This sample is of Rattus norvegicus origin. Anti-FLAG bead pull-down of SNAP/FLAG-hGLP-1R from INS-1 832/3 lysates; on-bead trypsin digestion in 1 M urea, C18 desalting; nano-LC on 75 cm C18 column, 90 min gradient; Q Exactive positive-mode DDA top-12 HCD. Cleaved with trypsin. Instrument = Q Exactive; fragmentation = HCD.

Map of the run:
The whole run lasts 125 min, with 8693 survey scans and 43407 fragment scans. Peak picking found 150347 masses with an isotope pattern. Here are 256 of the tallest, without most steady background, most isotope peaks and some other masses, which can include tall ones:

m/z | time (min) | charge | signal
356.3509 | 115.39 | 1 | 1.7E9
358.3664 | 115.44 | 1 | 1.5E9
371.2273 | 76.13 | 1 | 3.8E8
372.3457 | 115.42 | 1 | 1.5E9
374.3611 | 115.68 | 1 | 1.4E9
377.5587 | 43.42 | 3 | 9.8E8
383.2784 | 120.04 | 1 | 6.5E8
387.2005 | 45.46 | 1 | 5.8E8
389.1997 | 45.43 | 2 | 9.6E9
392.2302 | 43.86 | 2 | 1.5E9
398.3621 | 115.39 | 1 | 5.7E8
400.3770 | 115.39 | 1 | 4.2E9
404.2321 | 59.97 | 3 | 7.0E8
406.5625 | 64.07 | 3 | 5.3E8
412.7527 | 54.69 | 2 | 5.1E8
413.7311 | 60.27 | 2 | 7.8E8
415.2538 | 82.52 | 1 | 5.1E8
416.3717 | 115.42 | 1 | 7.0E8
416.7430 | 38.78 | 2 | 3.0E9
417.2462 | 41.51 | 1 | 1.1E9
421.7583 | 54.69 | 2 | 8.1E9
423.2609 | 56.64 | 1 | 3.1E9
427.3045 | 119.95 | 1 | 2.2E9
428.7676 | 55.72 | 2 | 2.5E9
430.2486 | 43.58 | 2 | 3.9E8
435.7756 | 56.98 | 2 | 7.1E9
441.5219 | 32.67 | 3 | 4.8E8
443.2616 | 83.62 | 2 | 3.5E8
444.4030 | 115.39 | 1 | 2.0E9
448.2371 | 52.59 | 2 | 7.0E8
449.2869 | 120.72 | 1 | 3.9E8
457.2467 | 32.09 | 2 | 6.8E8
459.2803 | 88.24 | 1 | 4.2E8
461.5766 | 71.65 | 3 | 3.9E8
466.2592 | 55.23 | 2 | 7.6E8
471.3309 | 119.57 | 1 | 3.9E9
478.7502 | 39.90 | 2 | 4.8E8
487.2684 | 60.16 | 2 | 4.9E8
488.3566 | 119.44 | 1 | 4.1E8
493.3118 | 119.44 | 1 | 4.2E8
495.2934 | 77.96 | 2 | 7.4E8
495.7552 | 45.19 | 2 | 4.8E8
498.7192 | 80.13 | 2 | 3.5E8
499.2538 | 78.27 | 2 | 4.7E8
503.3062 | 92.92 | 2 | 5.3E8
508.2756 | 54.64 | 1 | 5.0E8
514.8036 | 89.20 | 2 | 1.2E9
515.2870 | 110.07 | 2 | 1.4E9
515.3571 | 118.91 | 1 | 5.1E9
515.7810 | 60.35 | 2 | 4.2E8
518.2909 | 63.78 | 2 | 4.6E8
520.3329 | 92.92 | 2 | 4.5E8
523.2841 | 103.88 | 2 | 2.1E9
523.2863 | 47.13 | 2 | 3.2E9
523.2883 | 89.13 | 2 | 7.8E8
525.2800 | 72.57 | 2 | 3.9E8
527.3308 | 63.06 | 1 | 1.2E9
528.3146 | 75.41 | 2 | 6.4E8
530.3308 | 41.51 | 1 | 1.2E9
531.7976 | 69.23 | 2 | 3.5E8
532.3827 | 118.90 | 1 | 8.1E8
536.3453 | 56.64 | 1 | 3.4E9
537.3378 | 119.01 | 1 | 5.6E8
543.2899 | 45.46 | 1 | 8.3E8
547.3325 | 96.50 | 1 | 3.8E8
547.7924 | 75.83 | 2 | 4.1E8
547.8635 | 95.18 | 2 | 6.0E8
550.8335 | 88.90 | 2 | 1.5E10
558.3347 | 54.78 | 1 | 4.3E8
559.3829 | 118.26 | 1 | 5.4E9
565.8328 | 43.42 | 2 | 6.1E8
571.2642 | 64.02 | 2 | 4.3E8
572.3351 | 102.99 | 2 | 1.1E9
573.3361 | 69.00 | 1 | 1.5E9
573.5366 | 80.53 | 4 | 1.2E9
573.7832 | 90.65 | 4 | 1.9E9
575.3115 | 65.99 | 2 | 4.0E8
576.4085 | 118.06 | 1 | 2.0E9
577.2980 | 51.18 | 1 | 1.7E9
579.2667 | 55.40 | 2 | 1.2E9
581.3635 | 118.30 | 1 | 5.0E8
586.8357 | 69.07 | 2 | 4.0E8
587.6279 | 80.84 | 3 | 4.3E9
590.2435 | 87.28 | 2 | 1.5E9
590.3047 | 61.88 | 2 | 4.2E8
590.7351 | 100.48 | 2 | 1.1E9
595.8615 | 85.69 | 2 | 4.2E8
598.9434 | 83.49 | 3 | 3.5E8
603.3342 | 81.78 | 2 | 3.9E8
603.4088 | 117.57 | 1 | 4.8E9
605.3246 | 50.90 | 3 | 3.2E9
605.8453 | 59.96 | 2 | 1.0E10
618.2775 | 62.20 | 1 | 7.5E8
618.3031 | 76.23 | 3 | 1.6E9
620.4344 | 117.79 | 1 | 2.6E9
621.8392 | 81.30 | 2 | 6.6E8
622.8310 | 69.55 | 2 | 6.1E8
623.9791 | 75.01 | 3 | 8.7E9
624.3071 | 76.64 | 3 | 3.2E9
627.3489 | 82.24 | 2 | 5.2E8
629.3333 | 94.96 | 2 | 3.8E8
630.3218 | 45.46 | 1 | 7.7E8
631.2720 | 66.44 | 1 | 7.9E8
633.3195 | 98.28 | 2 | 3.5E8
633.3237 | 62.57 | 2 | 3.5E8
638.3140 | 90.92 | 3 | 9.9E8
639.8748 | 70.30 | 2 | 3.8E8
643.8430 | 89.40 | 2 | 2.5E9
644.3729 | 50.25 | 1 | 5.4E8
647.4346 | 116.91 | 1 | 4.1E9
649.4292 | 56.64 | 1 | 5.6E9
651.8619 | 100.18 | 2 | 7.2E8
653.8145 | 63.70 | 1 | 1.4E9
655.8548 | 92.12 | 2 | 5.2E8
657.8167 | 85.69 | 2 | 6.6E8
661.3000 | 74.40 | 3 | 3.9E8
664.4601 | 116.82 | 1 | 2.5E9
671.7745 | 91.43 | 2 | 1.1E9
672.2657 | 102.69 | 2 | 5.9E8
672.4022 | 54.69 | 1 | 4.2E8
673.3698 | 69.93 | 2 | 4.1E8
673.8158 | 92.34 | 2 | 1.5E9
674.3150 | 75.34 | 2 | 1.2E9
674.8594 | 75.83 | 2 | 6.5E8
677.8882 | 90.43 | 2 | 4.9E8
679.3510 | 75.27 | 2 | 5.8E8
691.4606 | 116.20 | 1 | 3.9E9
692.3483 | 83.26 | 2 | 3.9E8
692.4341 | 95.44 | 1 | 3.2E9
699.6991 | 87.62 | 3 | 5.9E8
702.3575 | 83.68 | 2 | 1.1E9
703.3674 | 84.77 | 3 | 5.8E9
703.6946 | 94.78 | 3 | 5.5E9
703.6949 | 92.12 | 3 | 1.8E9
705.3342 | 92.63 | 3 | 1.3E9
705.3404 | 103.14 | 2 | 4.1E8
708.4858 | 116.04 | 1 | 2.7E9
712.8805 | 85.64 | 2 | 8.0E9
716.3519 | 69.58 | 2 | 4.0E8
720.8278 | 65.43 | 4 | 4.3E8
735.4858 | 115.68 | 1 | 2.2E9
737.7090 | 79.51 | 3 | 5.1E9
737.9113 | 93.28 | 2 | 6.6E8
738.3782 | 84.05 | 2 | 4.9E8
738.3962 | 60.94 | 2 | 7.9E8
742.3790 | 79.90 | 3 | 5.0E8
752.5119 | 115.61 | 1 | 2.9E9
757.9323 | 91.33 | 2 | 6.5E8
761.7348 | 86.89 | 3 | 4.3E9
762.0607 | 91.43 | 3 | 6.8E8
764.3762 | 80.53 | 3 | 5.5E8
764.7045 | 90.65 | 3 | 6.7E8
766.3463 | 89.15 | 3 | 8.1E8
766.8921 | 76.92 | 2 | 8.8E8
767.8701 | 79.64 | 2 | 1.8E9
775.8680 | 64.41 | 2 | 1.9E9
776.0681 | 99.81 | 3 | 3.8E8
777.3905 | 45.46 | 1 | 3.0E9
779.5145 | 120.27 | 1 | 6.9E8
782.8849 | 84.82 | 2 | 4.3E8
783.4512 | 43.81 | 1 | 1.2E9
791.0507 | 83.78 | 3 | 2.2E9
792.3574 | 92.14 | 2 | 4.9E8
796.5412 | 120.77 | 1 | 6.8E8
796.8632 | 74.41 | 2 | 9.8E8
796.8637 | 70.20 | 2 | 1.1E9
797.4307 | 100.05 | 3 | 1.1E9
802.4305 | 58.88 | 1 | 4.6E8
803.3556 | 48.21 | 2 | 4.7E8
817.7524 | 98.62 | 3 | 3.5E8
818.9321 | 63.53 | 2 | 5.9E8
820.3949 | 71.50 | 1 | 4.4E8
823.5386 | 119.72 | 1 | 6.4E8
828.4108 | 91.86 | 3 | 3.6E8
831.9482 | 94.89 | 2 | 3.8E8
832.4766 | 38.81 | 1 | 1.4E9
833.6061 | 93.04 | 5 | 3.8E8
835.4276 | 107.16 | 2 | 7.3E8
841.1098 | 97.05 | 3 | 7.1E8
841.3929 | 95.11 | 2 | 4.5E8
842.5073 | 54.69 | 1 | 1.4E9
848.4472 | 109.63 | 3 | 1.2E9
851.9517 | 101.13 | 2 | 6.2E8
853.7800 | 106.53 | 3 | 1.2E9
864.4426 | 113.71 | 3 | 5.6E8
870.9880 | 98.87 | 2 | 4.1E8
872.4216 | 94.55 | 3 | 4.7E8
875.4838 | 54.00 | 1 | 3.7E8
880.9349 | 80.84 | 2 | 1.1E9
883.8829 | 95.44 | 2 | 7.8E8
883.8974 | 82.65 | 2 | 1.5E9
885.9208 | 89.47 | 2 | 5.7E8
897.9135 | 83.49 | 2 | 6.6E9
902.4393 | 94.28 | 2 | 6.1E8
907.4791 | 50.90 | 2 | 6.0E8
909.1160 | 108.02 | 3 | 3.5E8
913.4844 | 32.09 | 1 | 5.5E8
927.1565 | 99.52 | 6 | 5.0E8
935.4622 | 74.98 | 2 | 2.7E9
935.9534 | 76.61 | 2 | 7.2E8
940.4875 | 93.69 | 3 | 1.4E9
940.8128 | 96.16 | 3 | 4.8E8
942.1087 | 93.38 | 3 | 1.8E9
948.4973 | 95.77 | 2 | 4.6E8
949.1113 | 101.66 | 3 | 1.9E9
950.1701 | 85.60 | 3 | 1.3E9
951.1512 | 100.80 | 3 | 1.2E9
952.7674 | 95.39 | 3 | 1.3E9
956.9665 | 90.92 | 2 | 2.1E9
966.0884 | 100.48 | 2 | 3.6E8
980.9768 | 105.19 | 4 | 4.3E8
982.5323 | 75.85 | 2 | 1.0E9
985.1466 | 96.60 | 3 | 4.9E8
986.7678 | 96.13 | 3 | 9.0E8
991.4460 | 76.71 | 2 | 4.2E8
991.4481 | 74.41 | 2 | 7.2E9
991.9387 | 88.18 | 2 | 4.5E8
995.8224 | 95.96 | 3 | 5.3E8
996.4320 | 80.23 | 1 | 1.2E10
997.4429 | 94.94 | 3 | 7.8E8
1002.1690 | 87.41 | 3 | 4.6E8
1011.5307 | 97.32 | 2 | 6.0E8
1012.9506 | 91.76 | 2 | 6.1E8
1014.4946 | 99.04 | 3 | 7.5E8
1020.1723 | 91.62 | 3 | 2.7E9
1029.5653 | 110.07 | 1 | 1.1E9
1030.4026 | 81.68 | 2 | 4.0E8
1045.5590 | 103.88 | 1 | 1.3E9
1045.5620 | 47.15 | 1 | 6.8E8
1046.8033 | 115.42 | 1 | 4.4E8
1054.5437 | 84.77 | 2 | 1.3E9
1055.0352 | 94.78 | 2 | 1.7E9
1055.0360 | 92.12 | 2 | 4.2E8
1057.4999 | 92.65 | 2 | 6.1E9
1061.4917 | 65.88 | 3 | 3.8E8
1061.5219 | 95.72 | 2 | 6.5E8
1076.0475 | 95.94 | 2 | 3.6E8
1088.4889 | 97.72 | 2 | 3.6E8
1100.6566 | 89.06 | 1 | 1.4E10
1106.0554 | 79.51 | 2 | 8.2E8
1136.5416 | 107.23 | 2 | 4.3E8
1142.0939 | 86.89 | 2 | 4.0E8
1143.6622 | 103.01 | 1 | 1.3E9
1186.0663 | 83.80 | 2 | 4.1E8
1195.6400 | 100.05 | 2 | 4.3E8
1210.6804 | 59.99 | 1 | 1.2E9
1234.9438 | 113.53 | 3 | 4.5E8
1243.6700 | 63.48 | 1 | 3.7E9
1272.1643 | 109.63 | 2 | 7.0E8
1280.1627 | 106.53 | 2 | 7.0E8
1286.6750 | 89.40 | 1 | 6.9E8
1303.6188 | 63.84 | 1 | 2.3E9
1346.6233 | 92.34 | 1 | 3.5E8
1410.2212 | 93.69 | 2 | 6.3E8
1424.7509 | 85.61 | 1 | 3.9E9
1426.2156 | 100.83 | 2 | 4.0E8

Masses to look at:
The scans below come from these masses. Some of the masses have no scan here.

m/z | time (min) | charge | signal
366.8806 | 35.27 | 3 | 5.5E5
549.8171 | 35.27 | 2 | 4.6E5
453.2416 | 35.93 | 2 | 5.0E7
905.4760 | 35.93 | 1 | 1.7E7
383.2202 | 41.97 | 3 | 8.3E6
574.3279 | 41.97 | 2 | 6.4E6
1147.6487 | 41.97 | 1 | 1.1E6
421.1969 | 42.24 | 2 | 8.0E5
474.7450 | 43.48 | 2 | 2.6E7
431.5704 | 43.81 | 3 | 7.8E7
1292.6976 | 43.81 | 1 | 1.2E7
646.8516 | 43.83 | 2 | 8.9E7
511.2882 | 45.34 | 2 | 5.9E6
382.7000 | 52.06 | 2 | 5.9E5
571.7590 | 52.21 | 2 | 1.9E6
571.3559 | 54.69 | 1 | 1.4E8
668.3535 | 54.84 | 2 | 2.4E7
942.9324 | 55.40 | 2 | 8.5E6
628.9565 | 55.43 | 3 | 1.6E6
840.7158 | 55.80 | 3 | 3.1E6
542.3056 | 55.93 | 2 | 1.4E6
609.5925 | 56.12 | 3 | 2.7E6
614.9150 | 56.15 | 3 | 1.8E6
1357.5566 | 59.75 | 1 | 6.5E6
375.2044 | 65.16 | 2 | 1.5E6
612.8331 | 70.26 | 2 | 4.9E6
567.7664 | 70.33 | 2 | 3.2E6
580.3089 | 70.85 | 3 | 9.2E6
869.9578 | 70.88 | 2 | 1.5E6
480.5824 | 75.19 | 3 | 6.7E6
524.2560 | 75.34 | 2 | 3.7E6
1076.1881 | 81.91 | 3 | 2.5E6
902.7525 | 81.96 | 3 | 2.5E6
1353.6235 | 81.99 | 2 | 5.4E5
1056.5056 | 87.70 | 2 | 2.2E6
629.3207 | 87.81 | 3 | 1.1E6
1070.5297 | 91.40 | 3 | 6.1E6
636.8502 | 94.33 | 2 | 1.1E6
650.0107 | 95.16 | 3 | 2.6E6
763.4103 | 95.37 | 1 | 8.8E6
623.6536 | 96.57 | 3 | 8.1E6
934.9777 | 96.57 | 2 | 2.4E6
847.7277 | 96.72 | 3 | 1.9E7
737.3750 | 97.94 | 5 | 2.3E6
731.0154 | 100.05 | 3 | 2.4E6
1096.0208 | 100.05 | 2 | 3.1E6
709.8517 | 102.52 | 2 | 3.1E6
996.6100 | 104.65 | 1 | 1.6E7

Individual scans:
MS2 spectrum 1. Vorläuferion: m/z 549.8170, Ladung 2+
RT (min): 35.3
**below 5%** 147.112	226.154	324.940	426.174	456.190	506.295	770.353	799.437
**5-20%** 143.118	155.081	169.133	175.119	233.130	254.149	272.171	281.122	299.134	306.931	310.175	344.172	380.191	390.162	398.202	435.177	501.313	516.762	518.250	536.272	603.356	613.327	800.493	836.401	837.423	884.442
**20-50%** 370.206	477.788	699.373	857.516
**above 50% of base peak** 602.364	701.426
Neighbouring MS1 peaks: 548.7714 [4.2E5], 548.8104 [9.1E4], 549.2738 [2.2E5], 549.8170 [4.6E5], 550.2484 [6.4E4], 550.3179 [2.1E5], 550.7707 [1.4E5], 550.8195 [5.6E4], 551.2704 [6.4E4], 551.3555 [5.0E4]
Annotated peaks:
155.081  internal GP
175.119  y_1+
226.154  internal KP
254.149  internal PGV
272.171  y_2+
281.122  b_4-H2O+
299.134  b_4+
370.206  a_5+
380.191  b_5-H2O+
398.202  b_5+
477.788  y_9++
501.313  y_4+
506.295  y_10++
602.364  y_5+
701.426  y_6+
800.493  y_7+
857.516  y_8+
Best candidate: SGPGVVTTKPR (0.99)

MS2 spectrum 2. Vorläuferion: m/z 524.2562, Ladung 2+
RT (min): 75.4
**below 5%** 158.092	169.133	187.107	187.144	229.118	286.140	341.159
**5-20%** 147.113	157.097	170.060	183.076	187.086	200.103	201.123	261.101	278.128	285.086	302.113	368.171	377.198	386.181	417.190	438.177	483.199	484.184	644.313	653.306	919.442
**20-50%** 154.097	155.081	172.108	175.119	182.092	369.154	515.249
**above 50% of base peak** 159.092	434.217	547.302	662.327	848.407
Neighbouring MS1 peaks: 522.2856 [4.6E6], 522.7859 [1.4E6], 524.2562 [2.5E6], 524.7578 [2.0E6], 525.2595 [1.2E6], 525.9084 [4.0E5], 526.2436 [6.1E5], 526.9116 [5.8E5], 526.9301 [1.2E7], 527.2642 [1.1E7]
Annotated peaks:
157.097  internal GV
158.092  y_1-NH3+
159.092  imm W
172.108  a_2+
175.119  y_1+
182.092  b_2-H2O+
183.076  b_2-NH3+
200.103  b_2+
201.123  internal DL-CO
229.118  internal DL
261.101  y_2-NH3+
278.128  y_2+
286.140  internal DLG
302.113  internal WD
368.171  b_3-H2O+
369.154  b_3-NH3+
377.198  y_3+
386.181  b_3+
417.190  y_4-NH3+
434.217  y_4+
483.199  b_4-H2O+
484.184  b_4-NH3+
515.249  p-H2O++
547.302  y_5+
644.313  y_6-H2O+
653.306  b_6-H2O+
662.327  y_6+
848.407  y_7+
919.442  y_8+
Best candidate: QAWDLGVCR (0.99)

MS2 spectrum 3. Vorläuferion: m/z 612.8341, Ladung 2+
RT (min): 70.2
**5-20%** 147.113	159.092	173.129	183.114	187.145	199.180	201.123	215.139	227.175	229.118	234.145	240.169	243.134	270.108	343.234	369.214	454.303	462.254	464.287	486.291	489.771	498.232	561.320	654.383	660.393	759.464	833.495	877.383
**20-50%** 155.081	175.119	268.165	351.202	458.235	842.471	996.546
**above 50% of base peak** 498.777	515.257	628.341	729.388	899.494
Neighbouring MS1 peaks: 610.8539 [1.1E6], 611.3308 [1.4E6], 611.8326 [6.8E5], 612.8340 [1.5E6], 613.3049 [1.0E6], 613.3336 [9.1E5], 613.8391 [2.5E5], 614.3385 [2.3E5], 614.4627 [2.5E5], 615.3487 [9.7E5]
Annotated peaks:
155.081  internal PG
175.119  y_1+
187.145  internal LT-CO
201.123  a_2+
215.139  internal LT
229.118  b_2+
268.165  internal PGL
270.108  internal DPG
369.214  internal PGLT
458.235  y_4+
489.771  y_10-H2O++
498.232  y_5-NH3+
498.777  y_10++
515.257  y_5+
628.341  y_6+
729.388  y_7+
842.471  y_8+
899.494  y_9+
996.546  y_10+
Best candidate: LDPGLTLGPGER (0.99)

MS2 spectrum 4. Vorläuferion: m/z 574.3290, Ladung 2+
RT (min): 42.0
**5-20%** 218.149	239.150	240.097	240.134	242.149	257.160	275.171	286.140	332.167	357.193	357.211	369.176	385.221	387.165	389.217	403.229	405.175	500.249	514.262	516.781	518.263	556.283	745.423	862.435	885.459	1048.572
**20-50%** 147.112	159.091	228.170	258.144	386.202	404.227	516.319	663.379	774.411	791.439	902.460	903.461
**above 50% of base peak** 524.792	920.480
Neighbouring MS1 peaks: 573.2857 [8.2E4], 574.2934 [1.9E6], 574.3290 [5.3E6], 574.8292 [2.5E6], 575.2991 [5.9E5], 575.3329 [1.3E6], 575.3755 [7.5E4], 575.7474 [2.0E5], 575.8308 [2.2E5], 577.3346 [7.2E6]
Annotated peaks:
147.112  y_1+
228.170  b_2+
242.149  internal LQ
257.160  y_2-H2O+
258.144  y_2-NH3+
275.171  y_2+
357.211  b_3+
385.221  y_3-H2O+
386.202  y_3-NH3+
387.165  internal EQF-H2O
389.217  internal QFL
403.229  y_3+
405.175  internal EQF
518.263  internal EQFL
524.792  y_8++
663.379  y_5+
745.423  b_6+
774.411  y_6-NH3+
791.439  y_6+
903.461  y_7-NH3+
920.480  y_7+
1048.572  y_8+
Best candidate: VKEQFLQQK (0.99)

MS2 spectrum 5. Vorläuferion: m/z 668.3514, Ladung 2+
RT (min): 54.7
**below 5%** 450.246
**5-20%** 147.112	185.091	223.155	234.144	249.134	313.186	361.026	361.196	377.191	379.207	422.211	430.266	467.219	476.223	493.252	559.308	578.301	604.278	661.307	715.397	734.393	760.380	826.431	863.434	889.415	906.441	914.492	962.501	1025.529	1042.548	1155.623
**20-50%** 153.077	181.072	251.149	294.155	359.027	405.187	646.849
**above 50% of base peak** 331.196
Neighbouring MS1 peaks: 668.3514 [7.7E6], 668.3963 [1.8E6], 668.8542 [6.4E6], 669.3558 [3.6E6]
Annotated peaks:
147.112  y_1+
153.077  a_1+
181.072  b_1+
185.091  internal PS
234.144  y_2+
294.155  b_2+
313.186  y_3-H2O+
331.196  y_3+
405.187  b_3-NH3+
422.211  b_3+
430.266  y_4+
476.223  b_4-NH3+
493.252  b_4+
559.308  y_5+
604.278  b_5-NH3+
661.307  b_6-NH3+
715.397  y_7+
826.431  y_8-NH3+
889.415  b_8-NH3+
906.441  b_8+
914.492  y_9+
1025.529  y_10-NH3+
1042.548  y_10+
1155.623  y_11+
Best candidate: [Carbamyl]-HLQAQGVEVPSK (0.90)

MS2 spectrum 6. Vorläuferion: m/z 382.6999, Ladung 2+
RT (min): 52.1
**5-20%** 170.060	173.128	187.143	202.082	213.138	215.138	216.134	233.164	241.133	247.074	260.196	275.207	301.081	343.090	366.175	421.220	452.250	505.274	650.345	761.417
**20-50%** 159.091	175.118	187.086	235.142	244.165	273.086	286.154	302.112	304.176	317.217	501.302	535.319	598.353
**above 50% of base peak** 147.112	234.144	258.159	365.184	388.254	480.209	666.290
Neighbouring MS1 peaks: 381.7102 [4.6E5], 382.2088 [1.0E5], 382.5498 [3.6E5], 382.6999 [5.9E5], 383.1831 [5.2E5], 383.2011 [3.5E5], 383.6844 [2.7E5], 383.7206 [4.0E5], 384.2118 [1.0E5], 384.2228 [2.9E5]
Annotated peaks:
147.112  y_1+
202.082  a_2+
260.196  y_2+
317.217  y_3+
388.254  y_4+
535.319  y_5+
650.345  y_6+
Best candidate: NDFAGLK (0.99)

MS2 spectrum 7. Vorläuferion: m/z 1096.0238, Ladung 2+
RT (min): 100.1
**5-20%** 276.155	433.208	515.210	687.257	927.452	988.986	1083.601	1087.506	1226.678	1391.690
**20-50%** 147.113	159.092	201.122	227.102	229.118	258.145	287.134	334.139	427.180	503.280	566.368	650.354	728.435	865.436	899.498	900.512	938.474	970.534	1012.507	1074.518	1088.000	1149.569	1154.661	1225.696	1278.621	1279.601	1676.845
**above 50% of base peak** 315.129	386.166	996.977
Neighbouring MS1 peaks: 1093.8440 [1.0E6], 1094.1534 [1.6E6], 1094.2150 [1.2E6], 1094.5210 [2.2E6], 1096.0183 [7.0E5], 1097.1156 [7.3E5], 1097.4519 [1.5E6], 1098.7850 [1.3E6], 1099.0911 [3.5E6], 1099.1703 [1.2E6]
Annotated peaks:
147.113  y_1+
201.122  internal DL-CO
229.118  internal DL
258.145  y_2-H2O+
276.155  y_2+
287.134  a_3+
315.129  b_3+
386.166  b_4+
503.280  y_5+
515.210  b_5+
650.354  y_6+
687.257  b_7+
865.436  y_8+
1012.507  y_9+
1087.506  p-NH3++
1088.000  p-NH3++ isotope
1149.569  y_10+
1278.621  y_11+
1391.690  y_12+
1676.845  y_15+
Best candidate: [Carbamyl]-GDVAEGDLIEHFSQFGAVEK (0.85)

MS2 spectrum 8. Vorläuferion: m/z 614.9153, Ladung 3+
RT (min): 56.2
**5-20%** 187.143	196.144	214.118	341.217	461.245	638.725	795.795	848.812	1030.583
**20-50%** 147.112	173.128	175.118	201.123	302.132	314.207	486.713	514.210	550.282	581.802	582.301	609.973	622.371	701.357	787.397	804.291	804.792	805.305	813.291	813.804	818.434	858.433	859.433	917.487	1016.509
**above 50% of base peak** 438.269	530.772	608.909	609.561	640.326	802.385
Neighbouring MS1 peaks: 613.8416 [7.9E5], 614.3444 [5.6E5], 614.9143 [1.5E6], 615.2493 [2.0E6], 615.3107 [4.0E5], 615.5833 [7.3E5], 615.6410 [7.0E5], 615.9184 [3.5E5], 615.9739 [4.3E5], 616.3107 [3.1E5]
Annotated peaks:
147.112  y_1+
201.123  y_2-NH3+
550.282  y_6+
608.909  p-H2O+++
805.305  y_16-NH3++
Best candidate: ESSPTYSPGFSDSTSGAK and a calcium ion in place of two protons (+37.947 Da), position not fixed by the fragments (0.40)

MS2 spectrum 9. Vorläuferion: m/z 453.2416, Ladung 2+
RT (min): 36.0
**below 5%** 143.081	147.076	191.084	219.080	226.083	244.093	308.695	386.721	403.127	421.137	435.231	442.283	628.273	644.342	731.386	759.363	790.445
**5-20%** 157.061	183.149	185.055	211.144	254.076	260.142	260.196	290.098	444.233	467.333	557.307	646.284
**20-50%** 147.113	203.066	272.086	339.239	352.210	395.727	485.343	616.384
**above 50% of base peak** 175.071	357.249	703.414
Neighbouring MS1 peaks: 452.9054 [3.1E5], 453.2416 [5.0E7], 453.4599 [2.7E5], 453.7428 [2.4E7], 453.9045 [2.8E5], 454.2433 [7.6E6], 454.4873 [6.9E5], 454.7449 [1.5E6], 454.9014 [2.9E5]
Annotated peaks:
147.113  y_1+
175.071  a_2+
183.149  internal PL-CO
185.055  b_2-H2O+
191.084  internal SM-CO
203.066  b_2+
211.144  internal PL
219.080  internal SM
260.142  internal MK
260.196  y_2+
272.086  b_3-H2O+
290.098  b_3+
308.695  y_5++
339.239  y_3-H2O+
352.210  y_6++
357.249  y_3+
386.721  y_7-H2O++
395.727  y_7++
403.127  b_4-H2O+
421.137  b_4+
444.233  p-H2O++
467.333  y_4-H2O+
485.343  y_4+
616.384  y_5+
628.273  b_6-H2O+
646.284  b_6+
703.414  y_6+
759.363  b_7+
790.445  y_7+
Best candidate: DSSMKPLK (0.99)

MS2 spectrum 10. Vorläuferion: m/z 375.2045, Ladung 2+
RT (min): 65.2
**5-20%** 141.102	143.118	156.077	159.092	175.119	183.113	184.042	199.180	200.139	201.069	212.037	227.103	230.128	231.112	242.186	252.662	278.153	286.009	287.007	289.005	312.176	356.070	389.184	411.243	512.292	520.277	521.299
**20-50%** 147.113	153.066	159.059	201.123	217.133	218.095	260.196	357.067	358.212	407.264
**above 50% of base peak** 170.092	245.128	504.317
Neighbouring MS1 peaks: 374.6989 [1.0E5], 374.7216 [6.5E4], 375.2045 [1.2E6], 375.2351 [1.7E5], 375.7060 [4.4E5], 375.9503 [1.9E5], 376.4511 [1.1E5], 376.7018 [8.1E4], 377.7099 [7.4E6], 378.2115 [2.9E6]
Annotated peaks: no ion series assigned
Best candidate: no peptide assigned

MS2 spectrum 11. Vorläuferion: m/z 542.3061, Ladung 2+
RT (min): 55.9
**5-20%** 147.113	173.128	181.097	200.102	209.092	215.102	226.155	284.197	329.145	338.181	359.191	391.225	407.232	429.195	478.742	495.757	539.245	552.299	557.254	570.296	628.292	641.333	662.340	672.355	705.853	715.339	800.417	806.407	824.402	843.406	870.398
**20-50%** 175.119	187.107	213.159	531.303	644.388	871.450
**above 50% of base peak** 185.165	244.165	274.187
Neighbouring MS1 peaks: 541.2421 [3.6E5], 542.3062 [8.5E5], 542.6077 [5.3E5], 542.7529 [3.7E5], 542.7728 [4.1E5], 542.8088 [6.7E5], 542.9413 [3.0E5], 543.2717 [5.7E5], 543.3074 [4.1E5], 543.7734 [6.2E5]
Annotated peaks:
147.113  y_1+
185.165  a_2+
200.102  internal AQ
213.159  b_2+
226.155  y_2-H2O+
244.165  y_2+
284.197  b_3+
329.145  internal AQE
359.191  y_3+
429.195  internal EALD
672.355  y_6+
800.417  y_7+
871.450  y_8+
Best candidate: VLAQEALDPK (0.99)
Apparently also in the isolation window: DVDNAYM[Oxidation]IK (2+, m/z 542.75): b_2+ 215.102, y_3+ 407.232, y_4+ 570.296, y_5+ 641.333, y_7+ 870.398

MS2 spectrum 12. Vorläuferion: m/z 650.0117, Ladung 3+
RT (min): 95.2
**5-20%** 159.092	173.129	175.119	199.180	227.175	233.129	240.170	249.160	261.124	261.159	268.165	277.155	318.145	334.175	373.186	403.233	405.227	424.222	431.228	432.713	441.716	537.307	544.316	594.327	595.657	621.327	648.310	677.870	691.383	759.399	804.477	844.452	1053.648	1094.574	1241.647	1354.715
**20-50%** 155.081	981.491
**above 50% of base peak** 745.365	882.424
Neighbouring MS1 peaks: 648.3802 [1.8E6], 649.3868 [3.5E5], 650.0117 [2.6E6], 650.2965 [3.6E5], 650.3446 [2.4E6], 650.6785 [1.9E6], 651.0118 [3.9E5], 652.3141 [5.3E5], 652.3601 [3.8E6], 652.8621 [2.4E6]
Annotated peaks:
155.081  internal PG
175.119  y_1+
233.129  a_2+
249.160  internal IY-CO
261.124  b_2+
261.159  internal LF
268.165  internal PGI
277.155  internal IY
318.145  b_3+
334.175  internal GIY
373.186  y_6++
403.233  a_4+
405.227  y_3+
424.222  internal YLF
431.228  b_4+
432.713  y_7-H2O++
441.716  y_7++
537.307  internal IYLF
544.316  internal PGIYL
595.657  y_15+++
621.327  y_10++
648.310  y_5+
677.870  y_11++
691.383  internal PGIYLF
745.365  y_6+
759.399  y_12++
844.452  y_14++
882.424  y_7+
981.491  y_8+
1094.574  y_9+
1241.647  y_10+
1354.715  y_11+
Best candidate: YPGIYLFLVHPNEMVR (0.99)

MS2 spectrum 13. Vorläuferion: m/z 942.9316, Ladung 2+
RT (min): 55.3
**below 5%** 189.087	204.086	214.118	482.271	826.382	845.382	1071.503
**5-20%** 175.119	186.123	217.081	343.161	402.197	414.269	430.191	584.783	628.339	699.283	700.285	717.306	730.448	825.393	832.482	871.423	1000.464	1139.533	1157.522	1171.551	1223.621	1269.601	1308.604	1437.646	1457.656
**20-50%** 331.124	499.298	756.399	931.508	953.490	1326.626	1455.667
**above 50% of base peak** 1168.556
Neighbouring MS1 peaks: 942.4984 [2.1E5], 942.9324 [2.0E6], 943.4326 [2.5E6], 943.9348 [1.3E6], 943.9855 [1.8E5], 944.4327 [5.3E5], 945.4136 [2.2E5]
Annotated peaks:
175.119  y_1+
186.123  internal NV-CO
189.087  a_2+
214.118  internal NV
217.081  b_2+
331.124  b_3+
343.161  internal ENV
402.197  a_4+
430.191  b_4+
482.271  y_5-NH3+
499.298  y_5+
584.783  y_12++
628.339  y_6+
717.306  b_7+
756.399  y_8+
826.382  y_17-NH3++
871.423  y_9+
1000.464  y_10+
1071.503  y_11+
1168.556  y_12+
1269.601  y_13+
1308.604  y_14-H2O+
1326.626  y_14+
1437.646  y_15-H2O+
1455.667  y_15+
Best candidate: SENVEGTPAEDGAEPGGLR (0.99)

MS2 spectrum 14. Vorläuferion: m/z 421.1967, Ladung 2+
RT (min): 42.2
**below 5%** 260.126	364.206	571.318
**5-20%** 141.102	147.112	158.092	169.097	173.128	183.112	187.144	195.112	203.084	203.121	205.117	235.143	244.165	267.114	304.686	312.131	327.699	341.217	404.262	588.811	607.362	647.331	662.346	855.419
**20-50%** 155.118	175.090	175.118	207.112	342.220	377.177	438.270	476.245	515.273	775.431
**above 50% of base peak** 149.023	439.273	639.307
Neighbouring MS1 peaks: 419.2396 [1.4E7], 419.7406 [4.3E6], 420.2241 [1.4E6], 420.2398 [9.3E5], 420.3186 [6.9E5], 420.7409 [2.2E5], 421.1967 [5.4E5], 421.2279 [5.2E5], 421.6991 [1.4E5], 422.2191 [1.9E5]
Annotated peaks:
158.092  y_1-NH3+
175.090  a_2+
175.118  y_1+
203.084  b_2+
377.177  y_3+
476.245  y_4+
639.307  y_5+
Best candidate: AMYVSDR (0.95)

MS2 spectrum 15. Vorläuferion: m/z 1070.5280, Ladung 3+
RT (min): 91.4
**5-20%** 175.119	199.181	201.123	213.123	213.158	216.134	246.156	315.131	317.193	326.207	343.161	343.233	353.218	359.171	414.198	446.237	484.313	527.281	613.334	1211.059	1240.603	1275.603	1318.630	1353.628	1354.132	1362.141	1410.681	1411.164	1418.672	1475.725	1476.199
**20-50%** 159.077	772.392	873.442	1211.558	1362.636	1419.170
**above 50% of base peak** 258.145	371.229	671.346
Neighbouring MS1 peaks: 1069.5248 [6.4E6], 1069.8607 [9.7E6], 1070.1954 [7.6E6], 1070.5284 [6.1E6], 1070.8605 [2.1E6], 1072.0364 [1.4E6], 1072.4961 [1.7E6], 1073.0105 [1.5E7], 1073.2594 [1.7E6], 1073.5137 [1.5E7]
Annotated peaks:
159.077  b_2+
175.119  y_1+
201.123  internal IS
213.158  internal VL
216.134  internal SK
246.156  y_2+
258.145  b_3+
315.131  internal AGAD
317.193  y_3+
343.233  a_4+
353.218  b_4-H2O+
371.229  b_4+
446.237  y_4+
484.313  b_5+
671.346  y_6+
772.392  y_7+
873.442  y_8+
1318.630  b_27++
1411.164  y_28-H2O++
Best candidate: SAVLISSKPGCFVAGADIN[Deamidated]MLASCTTPQEAAR (0.75) / SAVLISSKPGCFVAGADINMLASCTTPQEAAR isolated at M+1 (0.15)
The extra dalton could be deamidation or an isotope peak.

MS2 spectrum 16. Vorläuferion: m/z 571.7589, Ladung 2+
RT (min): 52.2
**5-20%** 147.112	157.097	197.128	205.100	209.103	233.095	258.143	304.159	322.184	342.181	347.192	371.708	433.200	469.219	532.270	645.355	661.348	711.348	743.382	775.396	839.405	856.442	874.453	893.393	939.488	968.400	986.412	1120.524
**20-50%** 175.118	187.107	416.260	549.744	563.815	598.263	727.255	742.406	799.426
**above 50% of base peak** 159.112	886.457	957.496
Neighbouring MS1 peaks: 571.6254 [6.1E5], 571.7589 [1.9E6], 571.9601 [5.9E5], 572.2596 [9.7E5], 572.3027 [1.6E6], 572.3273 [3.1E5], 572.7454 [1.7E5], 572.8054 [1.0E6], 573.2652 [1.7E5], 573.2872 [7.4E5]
Annotated peaks: no ion series assigned
Best candidate: unassigned

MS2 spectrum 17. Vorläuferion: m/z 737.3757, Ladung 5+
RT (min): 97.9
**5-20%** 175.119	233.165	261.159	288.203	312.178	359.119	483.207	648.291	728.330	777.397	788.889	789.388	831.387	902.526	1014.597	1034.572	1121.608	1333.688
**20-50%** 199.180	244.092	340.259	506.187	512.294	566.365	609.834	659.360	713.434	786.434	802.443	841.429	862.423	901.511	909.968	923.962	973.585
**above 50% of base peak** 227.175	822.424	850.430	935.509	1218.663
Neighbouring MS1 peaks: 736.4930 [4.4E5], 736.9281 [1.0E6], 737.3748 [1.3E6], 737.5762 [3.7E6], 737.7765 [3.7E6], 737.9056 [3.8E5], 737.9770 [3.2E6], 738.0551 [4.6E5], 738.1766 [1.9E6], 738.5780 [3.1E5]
Annotated peaks:
175.119  y_1+
199.180  a_2+
227.175  b_2+
233.165  internal FI-CO
244.092  internal DQ
261.159  internal FI
312.178  y_2+
340.259  b_3+
359.119  internal DQD
506.187  internal FDQD
512.294  y_4+
609.834  y_10++
659.360  y_5+
777.397  b_14-H2O++
788.889  y_13++
789.388  y_13++ isotope
822.424  y_6+
841.429  b_15-H2O++
850.430  b_15++
862.423  y_14++
909.968  y_15-H2O++
923.962  b_16++
935.509  y_7+
1034.572  y_8+
1121.608  y_9+
1218.663  y_10+
1333.688  y_11+
Best candidate: ILIVDWDVHHGQGTQFIFDQDPSVLYFSIHR (0.99)

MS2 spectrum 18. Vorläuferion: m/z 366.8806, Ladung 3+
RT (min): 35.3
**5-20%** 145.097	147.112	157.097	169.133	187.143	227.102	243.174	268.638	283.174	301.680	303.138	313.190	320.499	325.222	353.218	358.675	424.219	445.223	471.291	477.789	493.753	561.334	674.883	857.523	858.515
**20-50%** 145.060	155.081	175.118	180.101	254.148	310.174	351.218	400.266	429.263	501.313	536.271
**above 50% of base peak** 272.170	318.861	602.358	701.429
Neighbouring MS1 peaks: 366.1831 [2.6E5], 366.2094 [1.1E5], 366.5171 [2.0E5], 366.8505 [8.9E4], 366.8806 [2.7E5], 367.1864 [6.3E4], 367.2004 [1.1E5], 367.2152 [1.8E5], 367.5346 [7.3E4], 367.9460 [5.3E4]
Same neutral mass as scan 1, in a different charge state and at about the same time. Shared peaks include scan 1's y_1+, y_2+, y_4+, y_5+, y_6+, y_8+ and y_9++.
Annotated peaks:
145.060  b_2+
155.081  internal GP
157.097  internal GV
175.118  y_1+
254.148  internal PGV
272.170  y_2+
301.680  y_5++
318.861  y_9+++
351.218  y_6++
353.218  internal PGVV
400.266  y_3+
429.263  y_8++
477.789  y_9++
501.313  y_4+
602.358  y_5+
701.429  y_6+
857.523  y_8+
Best candidate: SGPGVVTTKPR (0.99)

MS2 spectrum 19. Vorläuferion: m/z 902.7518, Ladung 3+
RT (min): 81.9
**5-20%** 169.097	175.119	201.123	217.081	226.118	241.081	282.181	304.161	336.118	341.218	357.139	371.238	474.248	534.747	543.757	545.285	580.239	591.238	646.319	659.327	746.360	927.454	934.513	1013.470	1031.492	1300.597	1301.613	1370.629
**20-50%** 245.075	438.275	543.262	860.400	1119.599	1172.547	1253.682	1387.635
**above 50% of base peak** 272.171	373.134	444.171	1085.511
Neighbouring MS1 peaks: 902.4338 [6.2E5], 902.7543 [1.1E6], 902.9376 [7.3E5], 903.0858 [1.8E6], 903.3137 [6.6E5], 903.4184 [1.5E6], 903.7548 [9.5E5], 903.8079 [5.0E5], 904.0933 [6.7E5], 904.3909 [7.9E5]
Annotated peaks:
169.097  internal PA
175.119  y_1+
201.123  internal LS
217.081  a_2+
226.118  internal PQ
245.075  b_2+
272.171  y_2+
282.181  internal PAL
371.238  y_3+
373.134  b_3+
444.171  b_4+
474.248  y_4+
534.747  y_10-NH3++
543.262  y_10++
545.285  y_5+
591.238  b_5+
659.327  y_6+
746.360  y_7+
860.400  y_8+
1085.511  y_10+
1172.547  y_11+
1300.597  y_12+
1301.613  b_13-H2O+
1387.635  y_13+
Best candidate: DEQAFPALSSSSVSQSPQNSNACVPR (0.99)

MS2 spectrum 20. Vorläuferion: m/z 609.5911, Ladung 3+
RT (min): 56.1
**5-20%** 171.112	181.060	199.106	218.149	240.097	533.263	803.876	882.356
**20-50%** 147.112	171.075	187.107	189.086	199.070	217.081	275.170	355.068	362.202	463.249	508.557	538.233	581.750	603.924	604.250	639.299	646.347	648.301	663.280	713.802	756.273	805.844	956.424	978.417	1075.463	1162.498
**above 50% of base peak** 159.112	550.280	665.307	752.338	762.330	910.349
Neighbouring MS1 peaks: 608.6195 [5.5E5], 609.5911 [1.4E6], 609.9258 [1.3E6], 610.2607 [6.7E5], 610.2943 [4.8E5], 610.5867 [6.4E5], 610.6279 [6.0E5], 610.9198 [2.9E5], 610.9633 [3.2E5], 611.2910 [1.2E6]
Annotated peaks: no ion series assigned
Best candidate: no reliable match

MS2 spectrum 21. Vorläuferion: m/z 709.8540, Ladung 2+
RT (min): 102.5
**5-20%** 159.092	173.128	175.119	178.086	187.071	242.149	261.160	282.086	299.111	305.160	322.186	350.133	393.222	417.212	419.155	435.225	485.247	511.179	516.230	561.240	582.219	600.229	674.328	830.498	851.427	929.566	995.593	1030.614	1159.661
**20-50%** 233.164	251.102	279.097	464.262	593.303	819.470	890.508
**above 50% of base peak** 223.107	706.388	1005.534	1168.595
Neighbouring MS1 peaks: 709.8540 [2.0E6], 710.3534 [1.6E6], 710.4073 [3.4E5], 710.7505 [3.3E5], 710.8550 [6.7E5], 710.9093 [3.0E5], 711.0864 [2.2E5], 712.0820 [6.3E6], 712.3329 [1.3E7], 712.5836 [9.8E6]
Annotated peaks:
175.119  y_1+
187.071  internal DA
223.107  a_2+
251.102  b_2+
279.097  internal YD
305.160  y_2-NH3+
322.186  y_2+
350.133  internal YDA
393.222  y_3+
464.262  y_4+
511.179  b_4-H2O+
582.219  b_5-H2O+
593.303  y_5+
600.229  b_5+
706.388  y_6+
819.470  y_7+
890.508  y_8+
1005.534  y_9+
1168.595  y_10+
Best candidate: SYYDAILEAAFR (0.99)

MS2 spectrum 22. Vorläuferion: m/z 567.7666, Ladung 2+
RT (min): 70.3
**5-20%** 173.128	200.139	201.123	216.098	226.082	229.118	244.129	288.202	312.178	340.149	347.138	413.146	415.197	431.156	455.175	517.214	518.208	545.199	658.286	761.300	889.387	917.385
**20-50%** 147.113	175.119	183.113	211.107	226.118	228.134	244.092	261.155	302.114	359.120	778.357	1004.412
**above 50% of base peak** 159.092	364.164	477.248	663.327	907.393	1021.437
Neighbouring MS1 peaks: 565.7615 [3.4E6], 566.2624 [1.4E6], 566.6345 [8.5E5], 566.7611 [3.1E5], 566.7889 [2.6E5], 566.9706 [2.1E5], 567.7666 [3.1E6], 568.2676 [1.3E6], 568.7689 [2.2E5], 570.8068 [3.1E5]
Annotated peaks:
147.113  y_1+
159.092  imm W
200.139  a_2+
211.107  b_2-NH3+
216.098  internal NE-CO
226.082  internal NE-H2O
228.134  b_2+
244.092  internal NE
244.129  y_2-NH3+
261.155  y_2+
302.114  internal DW
340.149  b_3-NH3+
347.138  y_3-NH3+
359.120  internal NED
364.164  y_3+
413.146  internal EDW-H2O
415.197  internal DWL
431.156  internal EDW
455.175  b_4-NH3+
477.248  y_4+
518.208  internal DWLC
545.199  internal NEDW
658.286  b_5+
663.327  y_5+
778.357  y_6+
889.387  y_7-H2O+
907.393  y_7+
1004.412  y_8-NH3+
1021.437  y_8+
Best candidate: INEDWLCNK (0.99)

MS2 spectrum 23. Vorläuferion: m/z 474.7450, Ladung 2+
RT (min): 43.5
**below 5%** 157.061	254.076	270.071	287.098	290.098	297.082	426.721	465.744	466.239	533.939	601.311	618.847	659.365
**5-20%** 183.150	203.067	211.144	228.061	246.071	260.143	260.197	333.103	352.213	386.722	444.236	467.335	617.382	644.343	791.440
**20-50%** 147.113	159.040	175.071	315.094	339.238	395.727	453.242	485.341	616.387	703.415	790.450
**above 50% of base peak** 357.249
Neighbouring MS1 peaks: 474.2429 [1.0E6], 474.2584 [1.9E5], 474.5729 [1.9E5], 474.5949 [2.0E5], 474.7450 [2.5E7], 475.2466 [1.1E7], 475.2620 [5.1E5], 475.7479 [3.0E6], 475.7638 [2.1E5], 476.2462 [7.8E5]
Relative to scan 9, this peptide measures about 43.01 Da heavier. Shared peaks include that scan's y_2+, y_3+, y_4+, y_5+, y_6+, y_6++, y_7+ and y_7++. Shifted by that mass: that scan's b_2+ to 246.071, b_3+ to 333.103.
Annotated peaks:
147.113  y_1+
157.061  internal SS-H2O
159.040  b_1+
175.071  internal SS
183.150  internal PL-CO
211.144  internal PL
228.061  b_2-H2O+
246.071  b_2+
260.143  internal MK
260.197  y_2+
315.094  b_3-H2O+
333.103  b_3+
339.238  y_3-H2O+
352.213  y_6++
357.249  y_3+
386.722  y_7-H2O++
395.727  y_7++
465.744  p-H2O++
467.335  y_4-H2O+
485.341  y_4+
616.387  y_5+
703.415  y_6+
790.450  y_7+
Best candidate: [Carbamyl]-DSSMKPLK (0.90)

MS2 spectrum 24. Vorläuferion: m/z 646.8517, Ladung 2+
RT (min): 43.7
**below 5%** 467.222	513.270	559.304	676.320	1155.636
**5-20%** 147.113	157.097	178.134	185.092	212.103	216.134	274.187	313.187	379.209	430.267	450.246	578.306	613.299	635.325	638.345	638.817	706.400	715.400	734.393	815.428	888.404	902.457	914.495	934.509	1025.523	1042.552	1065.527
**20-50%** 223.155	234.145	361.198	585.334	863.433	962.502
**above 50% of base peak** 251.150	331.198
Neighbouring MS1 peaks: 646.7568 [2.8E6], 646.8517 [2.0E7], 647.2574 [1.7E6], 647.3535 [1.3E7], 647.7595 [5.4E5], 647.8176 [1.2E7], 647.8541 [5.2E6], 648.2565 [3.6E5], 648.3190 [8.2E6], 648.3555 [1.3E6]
Relative to scan 5, the neutral mass is about 43.00 Da lighter. Recurring here: scan 5's y_2+, y_3+, y_4+, y_5+, y_7+, y_9+, y_10+ and y_11+. Shifted by that mass: that scan's b_2+ to 251.150, b_3+ to 379.209, b_4+ to 450.246, b_8+ to 863.433.
Annotated peaks:
147.113  y_1+
157.097  internal GV
185.092  internal PS
216.134  y_2-H2O+
223.155  a_2+
234.145  y_2+
251.150  b_2+
313.187  y_3-H2O+
331.198  y_3+
361.198  b_3-H2O+
379.209  b_3+
430.267  y_4+
450.246  b_4+
513.270  y_10-NH3++
559.304  y_5+
578.306  b_5+
635.325  b_6+
706.400  a_7+
715.400  y_7+
734.393  b_7+
863.433  b_8+
914.495  y_9+
934.509  a_9+
962.502  b_9+
1025.523  y_10-NH3+
1042.552  y_10+
1155.636  y_11+
Best candidate: HLQAQGVEVPSK (0.99)
Apparently also in the isolation window: QTYSTEPNNLK (2+, m/z 647.82): y_5+ 585.334, y_7+ 815.428, y_8+ 902.457, y_9+ 1065.527

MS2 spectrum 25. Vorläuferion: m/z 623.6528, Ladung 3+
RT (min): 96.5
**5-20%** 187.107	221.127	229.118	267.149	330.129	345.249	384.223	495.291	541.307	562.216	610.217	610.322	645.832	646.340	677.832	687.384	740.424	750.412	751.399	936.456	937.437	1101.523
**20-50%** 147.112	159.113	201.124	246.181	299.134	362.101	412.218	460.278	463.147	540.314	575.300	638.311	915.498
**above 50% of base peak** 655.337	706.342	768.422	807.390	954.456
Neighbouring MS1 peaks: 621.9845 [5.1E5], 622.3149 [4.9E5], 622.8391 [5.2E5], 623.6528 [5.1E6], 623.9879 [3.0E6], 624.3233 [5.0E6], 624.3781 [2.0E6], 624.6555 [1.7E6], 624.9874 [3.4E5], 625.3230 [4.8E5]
Annotated peaks:
147.112  y_1+
201.124  a_2+
229.118  b_2+
246.181  y_2+
299.134  internal PSN
330.129  internal DDV
345.249  y_3+
362.101  internal MDD
412.218  internal PSNI
460.278  y_4+
463.147  internal TMDD
575.300  y_5+
638.311  b_6-NH3+
655.337  b_6+
706.342  y_6+
740.424  a_7+
750.412  b_7-H2O+
751.399  b_7-NH3+
768.422  b_7+
807.390  y_7+
915.498  b_8+
936.456  y_8-H2O+
937.437  y_8-NH3+
954.456  y_8+
1101.523  y_9+
Best candidate: DLKPSNIFFTMDDVVK (0.99)

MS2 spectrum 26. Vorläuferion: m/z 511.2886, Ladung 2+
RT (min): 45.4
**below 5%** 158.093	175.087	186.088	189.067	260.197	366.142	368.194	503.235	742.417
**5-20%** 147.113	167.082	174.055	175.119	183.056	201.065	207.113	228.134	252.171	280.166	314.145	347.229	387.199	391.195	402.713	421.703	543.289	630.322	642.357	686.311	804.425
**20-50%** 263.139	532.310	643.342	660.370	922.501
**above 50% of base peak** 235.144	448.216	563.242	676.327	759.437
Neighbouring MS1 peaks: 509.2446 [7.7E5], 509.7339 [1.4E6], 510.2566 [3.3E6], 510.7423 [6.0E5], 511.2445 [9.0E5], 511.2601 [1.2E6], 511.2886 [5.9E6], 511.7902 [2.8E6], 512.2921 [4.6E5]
Annotated peaks:
158.093  y_1-NH3+
175.119  y_1+
235.144  a_2+
263.139  b_2+
391.195  y_3+
543.289  y_5-H2O+
642.357  y_6-H2O+
643.342  y_6-NH3+
660.370  y_6+
742.417  b_7-H2O+
759.437  y_7+
922.501  y_8+
Best candidate: VYVVGLESR (0.98)

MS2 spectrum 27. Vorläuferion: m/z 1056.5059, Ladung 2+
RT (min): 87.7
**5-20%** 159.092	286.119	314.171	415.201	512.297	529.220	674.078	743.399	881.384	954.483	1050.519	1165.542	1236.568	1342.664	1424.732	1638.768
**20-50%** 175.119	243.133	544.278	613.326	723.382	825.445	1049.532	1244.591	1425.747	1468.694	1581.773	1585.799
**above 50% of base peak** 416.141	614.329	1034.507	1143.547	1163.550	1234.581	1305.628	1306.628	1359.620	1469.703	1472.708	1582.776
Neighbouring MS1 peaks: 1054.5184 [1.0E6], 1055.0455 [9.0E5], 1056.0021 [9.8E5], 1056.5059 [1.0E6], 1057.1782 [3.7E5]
Annotated peaks:
175.119  y_1+
416.141  b_4+
529.220  b_5+
1034.507  y_10+
1163.550  y_11+
1234.581  y_12+
1305.628  y_13+
1306.628  y_13+ isotope
1468.694  y_14+
1469.703  y_14+ isotope
1581.773  y_15+
1582.776  y_15+ isotope
Best candidate: DDQGILYAAEPTSAISSESR isolated at M+2 (0.90)

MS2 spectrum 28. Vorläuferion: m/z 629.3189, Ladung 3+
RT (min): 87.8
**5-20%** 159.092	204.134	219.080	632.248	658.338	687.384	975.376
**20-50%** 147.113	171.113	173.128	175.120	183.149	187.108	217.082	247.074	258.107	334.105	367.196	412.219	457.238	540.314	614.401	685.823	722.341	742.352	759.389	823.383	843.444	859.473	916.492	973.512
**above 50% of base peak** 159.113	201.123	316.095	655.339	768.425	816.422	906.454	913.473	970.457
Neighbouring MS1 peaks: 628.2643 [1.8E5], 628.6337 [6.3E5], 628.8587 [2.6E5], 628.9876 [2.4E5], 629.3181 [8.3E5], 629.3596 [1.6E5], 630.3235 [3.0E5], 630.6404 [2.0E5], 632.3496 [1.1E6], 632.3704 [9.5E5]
Annotated peaks:
147.113  y_1+
173.128  y_3++
201.123  a_2+
412.219  internal PSNI
655.339  b_6+
658.338  y_6-CH4SO+
722.341  y_6+
759.389  y_7-CH4SO+
768.425  b_7+
823.383  y_7+
906.454  y_8-CH4SO+
970.457  y_8+
Best candidate: DLKPSNIFFTM[Oxidation]DDVVK isolated at M+1 (0.90)

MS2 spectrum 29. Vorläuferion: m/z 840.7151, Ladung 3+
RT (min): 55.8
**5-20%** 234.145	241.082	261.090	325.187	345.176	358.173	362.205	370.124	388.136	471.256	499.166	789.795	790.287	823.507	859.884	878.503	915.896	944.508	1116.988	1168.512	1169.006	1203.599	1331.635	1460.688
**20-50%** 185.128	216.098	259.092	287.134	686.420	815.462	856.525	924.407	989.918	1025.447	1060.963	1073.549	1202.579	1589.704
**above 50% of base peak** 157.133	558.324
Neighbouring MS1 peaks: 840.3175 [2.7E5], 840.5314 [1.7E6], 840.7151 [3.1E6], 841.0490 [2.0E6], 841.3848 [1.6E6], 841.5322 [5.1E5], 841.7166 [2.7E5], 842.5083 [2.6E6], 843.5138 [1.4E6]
Annotated peaks:
157.133  a_2+
185.128  b_2+
216.098  internal SQ
234.145  y_2+
241.082  internal EE-H2O
259.092  internal EE
261.090  internal ME
287.134  internal SQA
325.187  internal PVQ
345.176  y_3-NH3+
358.173  internal SQAA
362.205  y_3+
370.124  internal EEE-H2O
388.136  internal EEE
471.256  b_5+
558.324  y_5+
686.420  y_6+
815.462  y_7+
859.884  y_14++
915.896  y_15-NH3++
924.407  y_15++
944.508  y_8+
989.918  y_16++
1025.447  y_17++
1060.963  y_18++
1073.549  y_9+
1168.512  y_20++
1169.006  y_20++ isotope
1202.579  y_10+
1331.635  y_11+
1460.688  y_12+
1589.704  y_13+
Best candidate: ALSQAAMEEEEEEEEEKPVQSK (0.99)

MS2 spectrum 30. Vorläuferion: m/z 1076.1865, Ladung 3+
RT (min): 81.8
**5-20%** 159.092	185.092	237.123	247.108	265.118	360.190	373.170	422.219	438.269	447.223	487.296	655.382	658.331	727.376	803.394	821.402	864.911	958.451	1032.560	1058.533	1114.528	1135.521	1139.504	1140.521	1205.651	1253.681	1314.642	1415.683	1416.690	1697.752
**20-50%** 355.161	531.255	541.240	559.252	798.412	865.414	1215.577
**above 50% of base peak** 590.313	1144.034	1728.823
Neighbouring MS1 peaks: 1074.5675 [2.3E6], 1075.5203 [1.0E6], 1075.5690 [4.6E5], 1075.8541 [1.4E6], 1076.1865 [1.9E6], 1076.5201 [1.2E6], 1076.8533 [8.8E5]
Annotated peaks: no ion series assigned
Best candidate: no confident match

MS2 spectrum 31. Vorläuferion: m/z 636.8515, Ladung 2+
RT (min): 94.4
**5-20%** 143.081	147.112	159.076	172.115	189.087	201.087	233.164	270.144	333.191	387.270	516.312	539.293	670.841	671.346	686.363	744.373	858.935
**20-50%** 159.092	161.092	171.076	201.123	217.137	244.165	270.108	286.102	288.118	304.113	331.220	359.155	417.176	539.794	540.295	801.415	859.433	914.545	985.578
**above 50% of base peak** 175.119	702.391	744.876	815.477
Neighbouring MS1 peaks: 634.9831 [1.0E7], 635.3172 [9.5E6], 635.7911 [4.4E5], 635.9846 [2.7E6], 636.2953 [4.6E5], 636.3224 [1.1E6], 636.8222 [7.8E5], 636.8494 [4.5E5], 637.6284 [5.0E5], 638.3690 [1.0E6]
Annotated peaks:
159.076  b_2+
159.092  imm W
175.119  y_1+
201.087  internal EA
270.108  b_3-H2O+
288.118  b_3+
359.155  b_4+
387.270  y_3+
516.312  y_4+
702.391  y_5+
815.477  y_6+
914.545  y_7+
985.578  y_8+
Best candidate: ASEAVIWEVLR (0.99)

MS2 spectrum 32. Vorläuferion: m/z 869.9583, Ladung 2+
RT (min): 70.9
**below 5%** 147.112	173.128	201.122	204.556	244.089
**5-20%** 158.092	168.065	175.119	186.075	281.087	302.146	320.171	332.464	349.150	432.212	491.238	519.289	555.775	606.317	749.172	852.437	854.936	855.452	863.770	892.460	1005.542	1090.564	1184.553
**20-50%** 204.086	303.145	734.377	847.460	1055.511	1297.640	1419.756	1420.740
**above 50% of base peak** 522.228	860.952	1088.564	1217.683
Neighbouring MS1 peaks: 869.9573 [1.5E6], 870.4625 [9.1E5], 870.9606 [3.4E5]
Annotated peaks:
158.092  y_1-NH3+
173.128  internal SL-CO
175.119  y_1+
201.122  internal SL
302.146  y_3-NH3+
303.145  b_2-NH3+
320.171  b_2+
519.289  y_5+
522.228  b_4+
606.317  y_6+
734.377  y_8+
847.460  y_9+
860.952  p-H2O++
892.460  b_8+
1005.542  b_9+
1217.683  y_13+
1419.756  y_15+
1420.740  b_14+
Best candidate: YRSDGSLLLGASSLSGR (0.99)

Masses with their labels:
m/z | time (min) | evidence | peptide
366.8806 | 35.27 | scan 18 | SGPGVVTTKPR
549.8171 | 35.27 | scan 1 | SGPGVVTTKPR
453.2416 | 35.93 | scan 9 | DSSMKPLK
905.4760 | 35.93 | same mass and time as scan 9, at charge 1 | DSSMKPLK
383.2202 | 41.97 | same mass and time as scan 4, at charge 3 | VKEQFLQQK
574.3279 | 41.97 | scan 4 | VKEQFLQQK
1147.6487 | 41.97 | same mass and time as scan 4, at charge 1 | VKEQFLQQK
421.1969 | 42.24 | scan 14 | AMYVSDR
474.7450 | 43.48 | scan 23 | [Carbamyl]-DSSMKPLK
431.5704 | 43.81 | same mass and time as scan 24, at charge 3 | HLQAQGVEVPSK
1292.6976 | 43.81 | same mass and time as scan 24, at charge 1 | HLQAQGVEVPSK
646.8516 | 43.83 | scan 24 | HLQAQGVEVPSK
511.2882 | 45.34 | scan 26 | VYVVGLESR
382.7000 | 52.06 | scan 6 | NDFAGLK
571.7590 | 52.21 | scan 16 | no label
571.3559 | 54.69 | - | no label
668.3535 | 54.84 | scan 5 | [Carbamyl]-HLQAQGVEVPSK
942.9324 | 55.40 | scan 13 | SENVEGTPAEDGAEPGGLR
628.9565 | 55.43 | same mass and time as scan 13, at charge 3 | SENVEGTPAEDGAEPGGLR
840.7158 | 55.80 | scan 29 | ALSQAAMEEEEEEEEEKPVQSK
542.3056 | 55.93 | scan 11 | VLAQEALDPK
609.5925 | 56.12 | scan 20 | no label
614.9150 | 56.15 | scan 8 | ESSPTYSPGFSDSTSGAK with a calcium ion in place of two protons (+37.947 Da); the site is not settled (only a guess)
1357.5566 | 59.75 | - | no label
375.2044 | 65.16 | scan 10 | no label
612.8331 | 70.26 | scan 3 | LDPGLTLGPGER
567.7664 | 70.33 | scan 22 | INEDWLCNK
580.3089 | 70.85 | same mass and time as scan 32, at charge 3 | YRSDGSLLLGASSLSGR
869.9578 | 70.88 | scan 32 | YRSDGSLLLGASSLSGR
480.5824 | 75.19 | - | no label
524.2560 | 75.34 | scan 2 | QAWDLGVCR
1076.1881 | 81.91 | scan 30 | no label
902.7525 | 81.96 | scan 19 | DEQAFPALSSSSVSQSPQNSNACVPR
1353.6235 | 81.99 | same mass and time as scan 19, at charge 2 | DEQAFPALSSSSVSQSPQNSNACVPR
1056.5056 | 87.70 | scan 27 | DDQGILYAAEPTSAISSESR isolated at M+2
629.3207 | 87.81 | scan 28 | DLKPSNIFFTM[Oxidation]DDVVK isolated at M+1
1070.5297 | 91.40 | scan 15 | SAVLISSKPGCFVAGADIN[Deamidated]MLASCTTPQEAAR (uncertain)
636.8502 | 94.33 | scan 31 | ASEAVIWEVLR
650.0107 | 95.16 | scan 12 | YPGIYLFLVHPNEMVR
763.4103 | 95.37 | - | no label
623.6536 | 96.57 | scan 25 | DLKPSNIFFTMDDVVK
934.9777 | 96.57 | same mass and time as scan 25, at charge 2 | DLKPSNIFFTMDDVVK
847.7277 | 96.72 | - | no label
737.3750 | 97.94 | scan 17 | ILIVDWDVHHGQGTQFIFDQDPSVLYFSIHR
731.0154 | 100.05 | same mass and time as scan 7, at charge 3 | [Carbamyl]-GDVAEGDLIEHFSQFGAVEK
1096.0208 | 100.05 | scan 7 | [Carbamyl]-GDVAEGDLIEHFSQFGAVEK
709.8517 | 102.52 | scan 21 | SYYDAILEAAFR
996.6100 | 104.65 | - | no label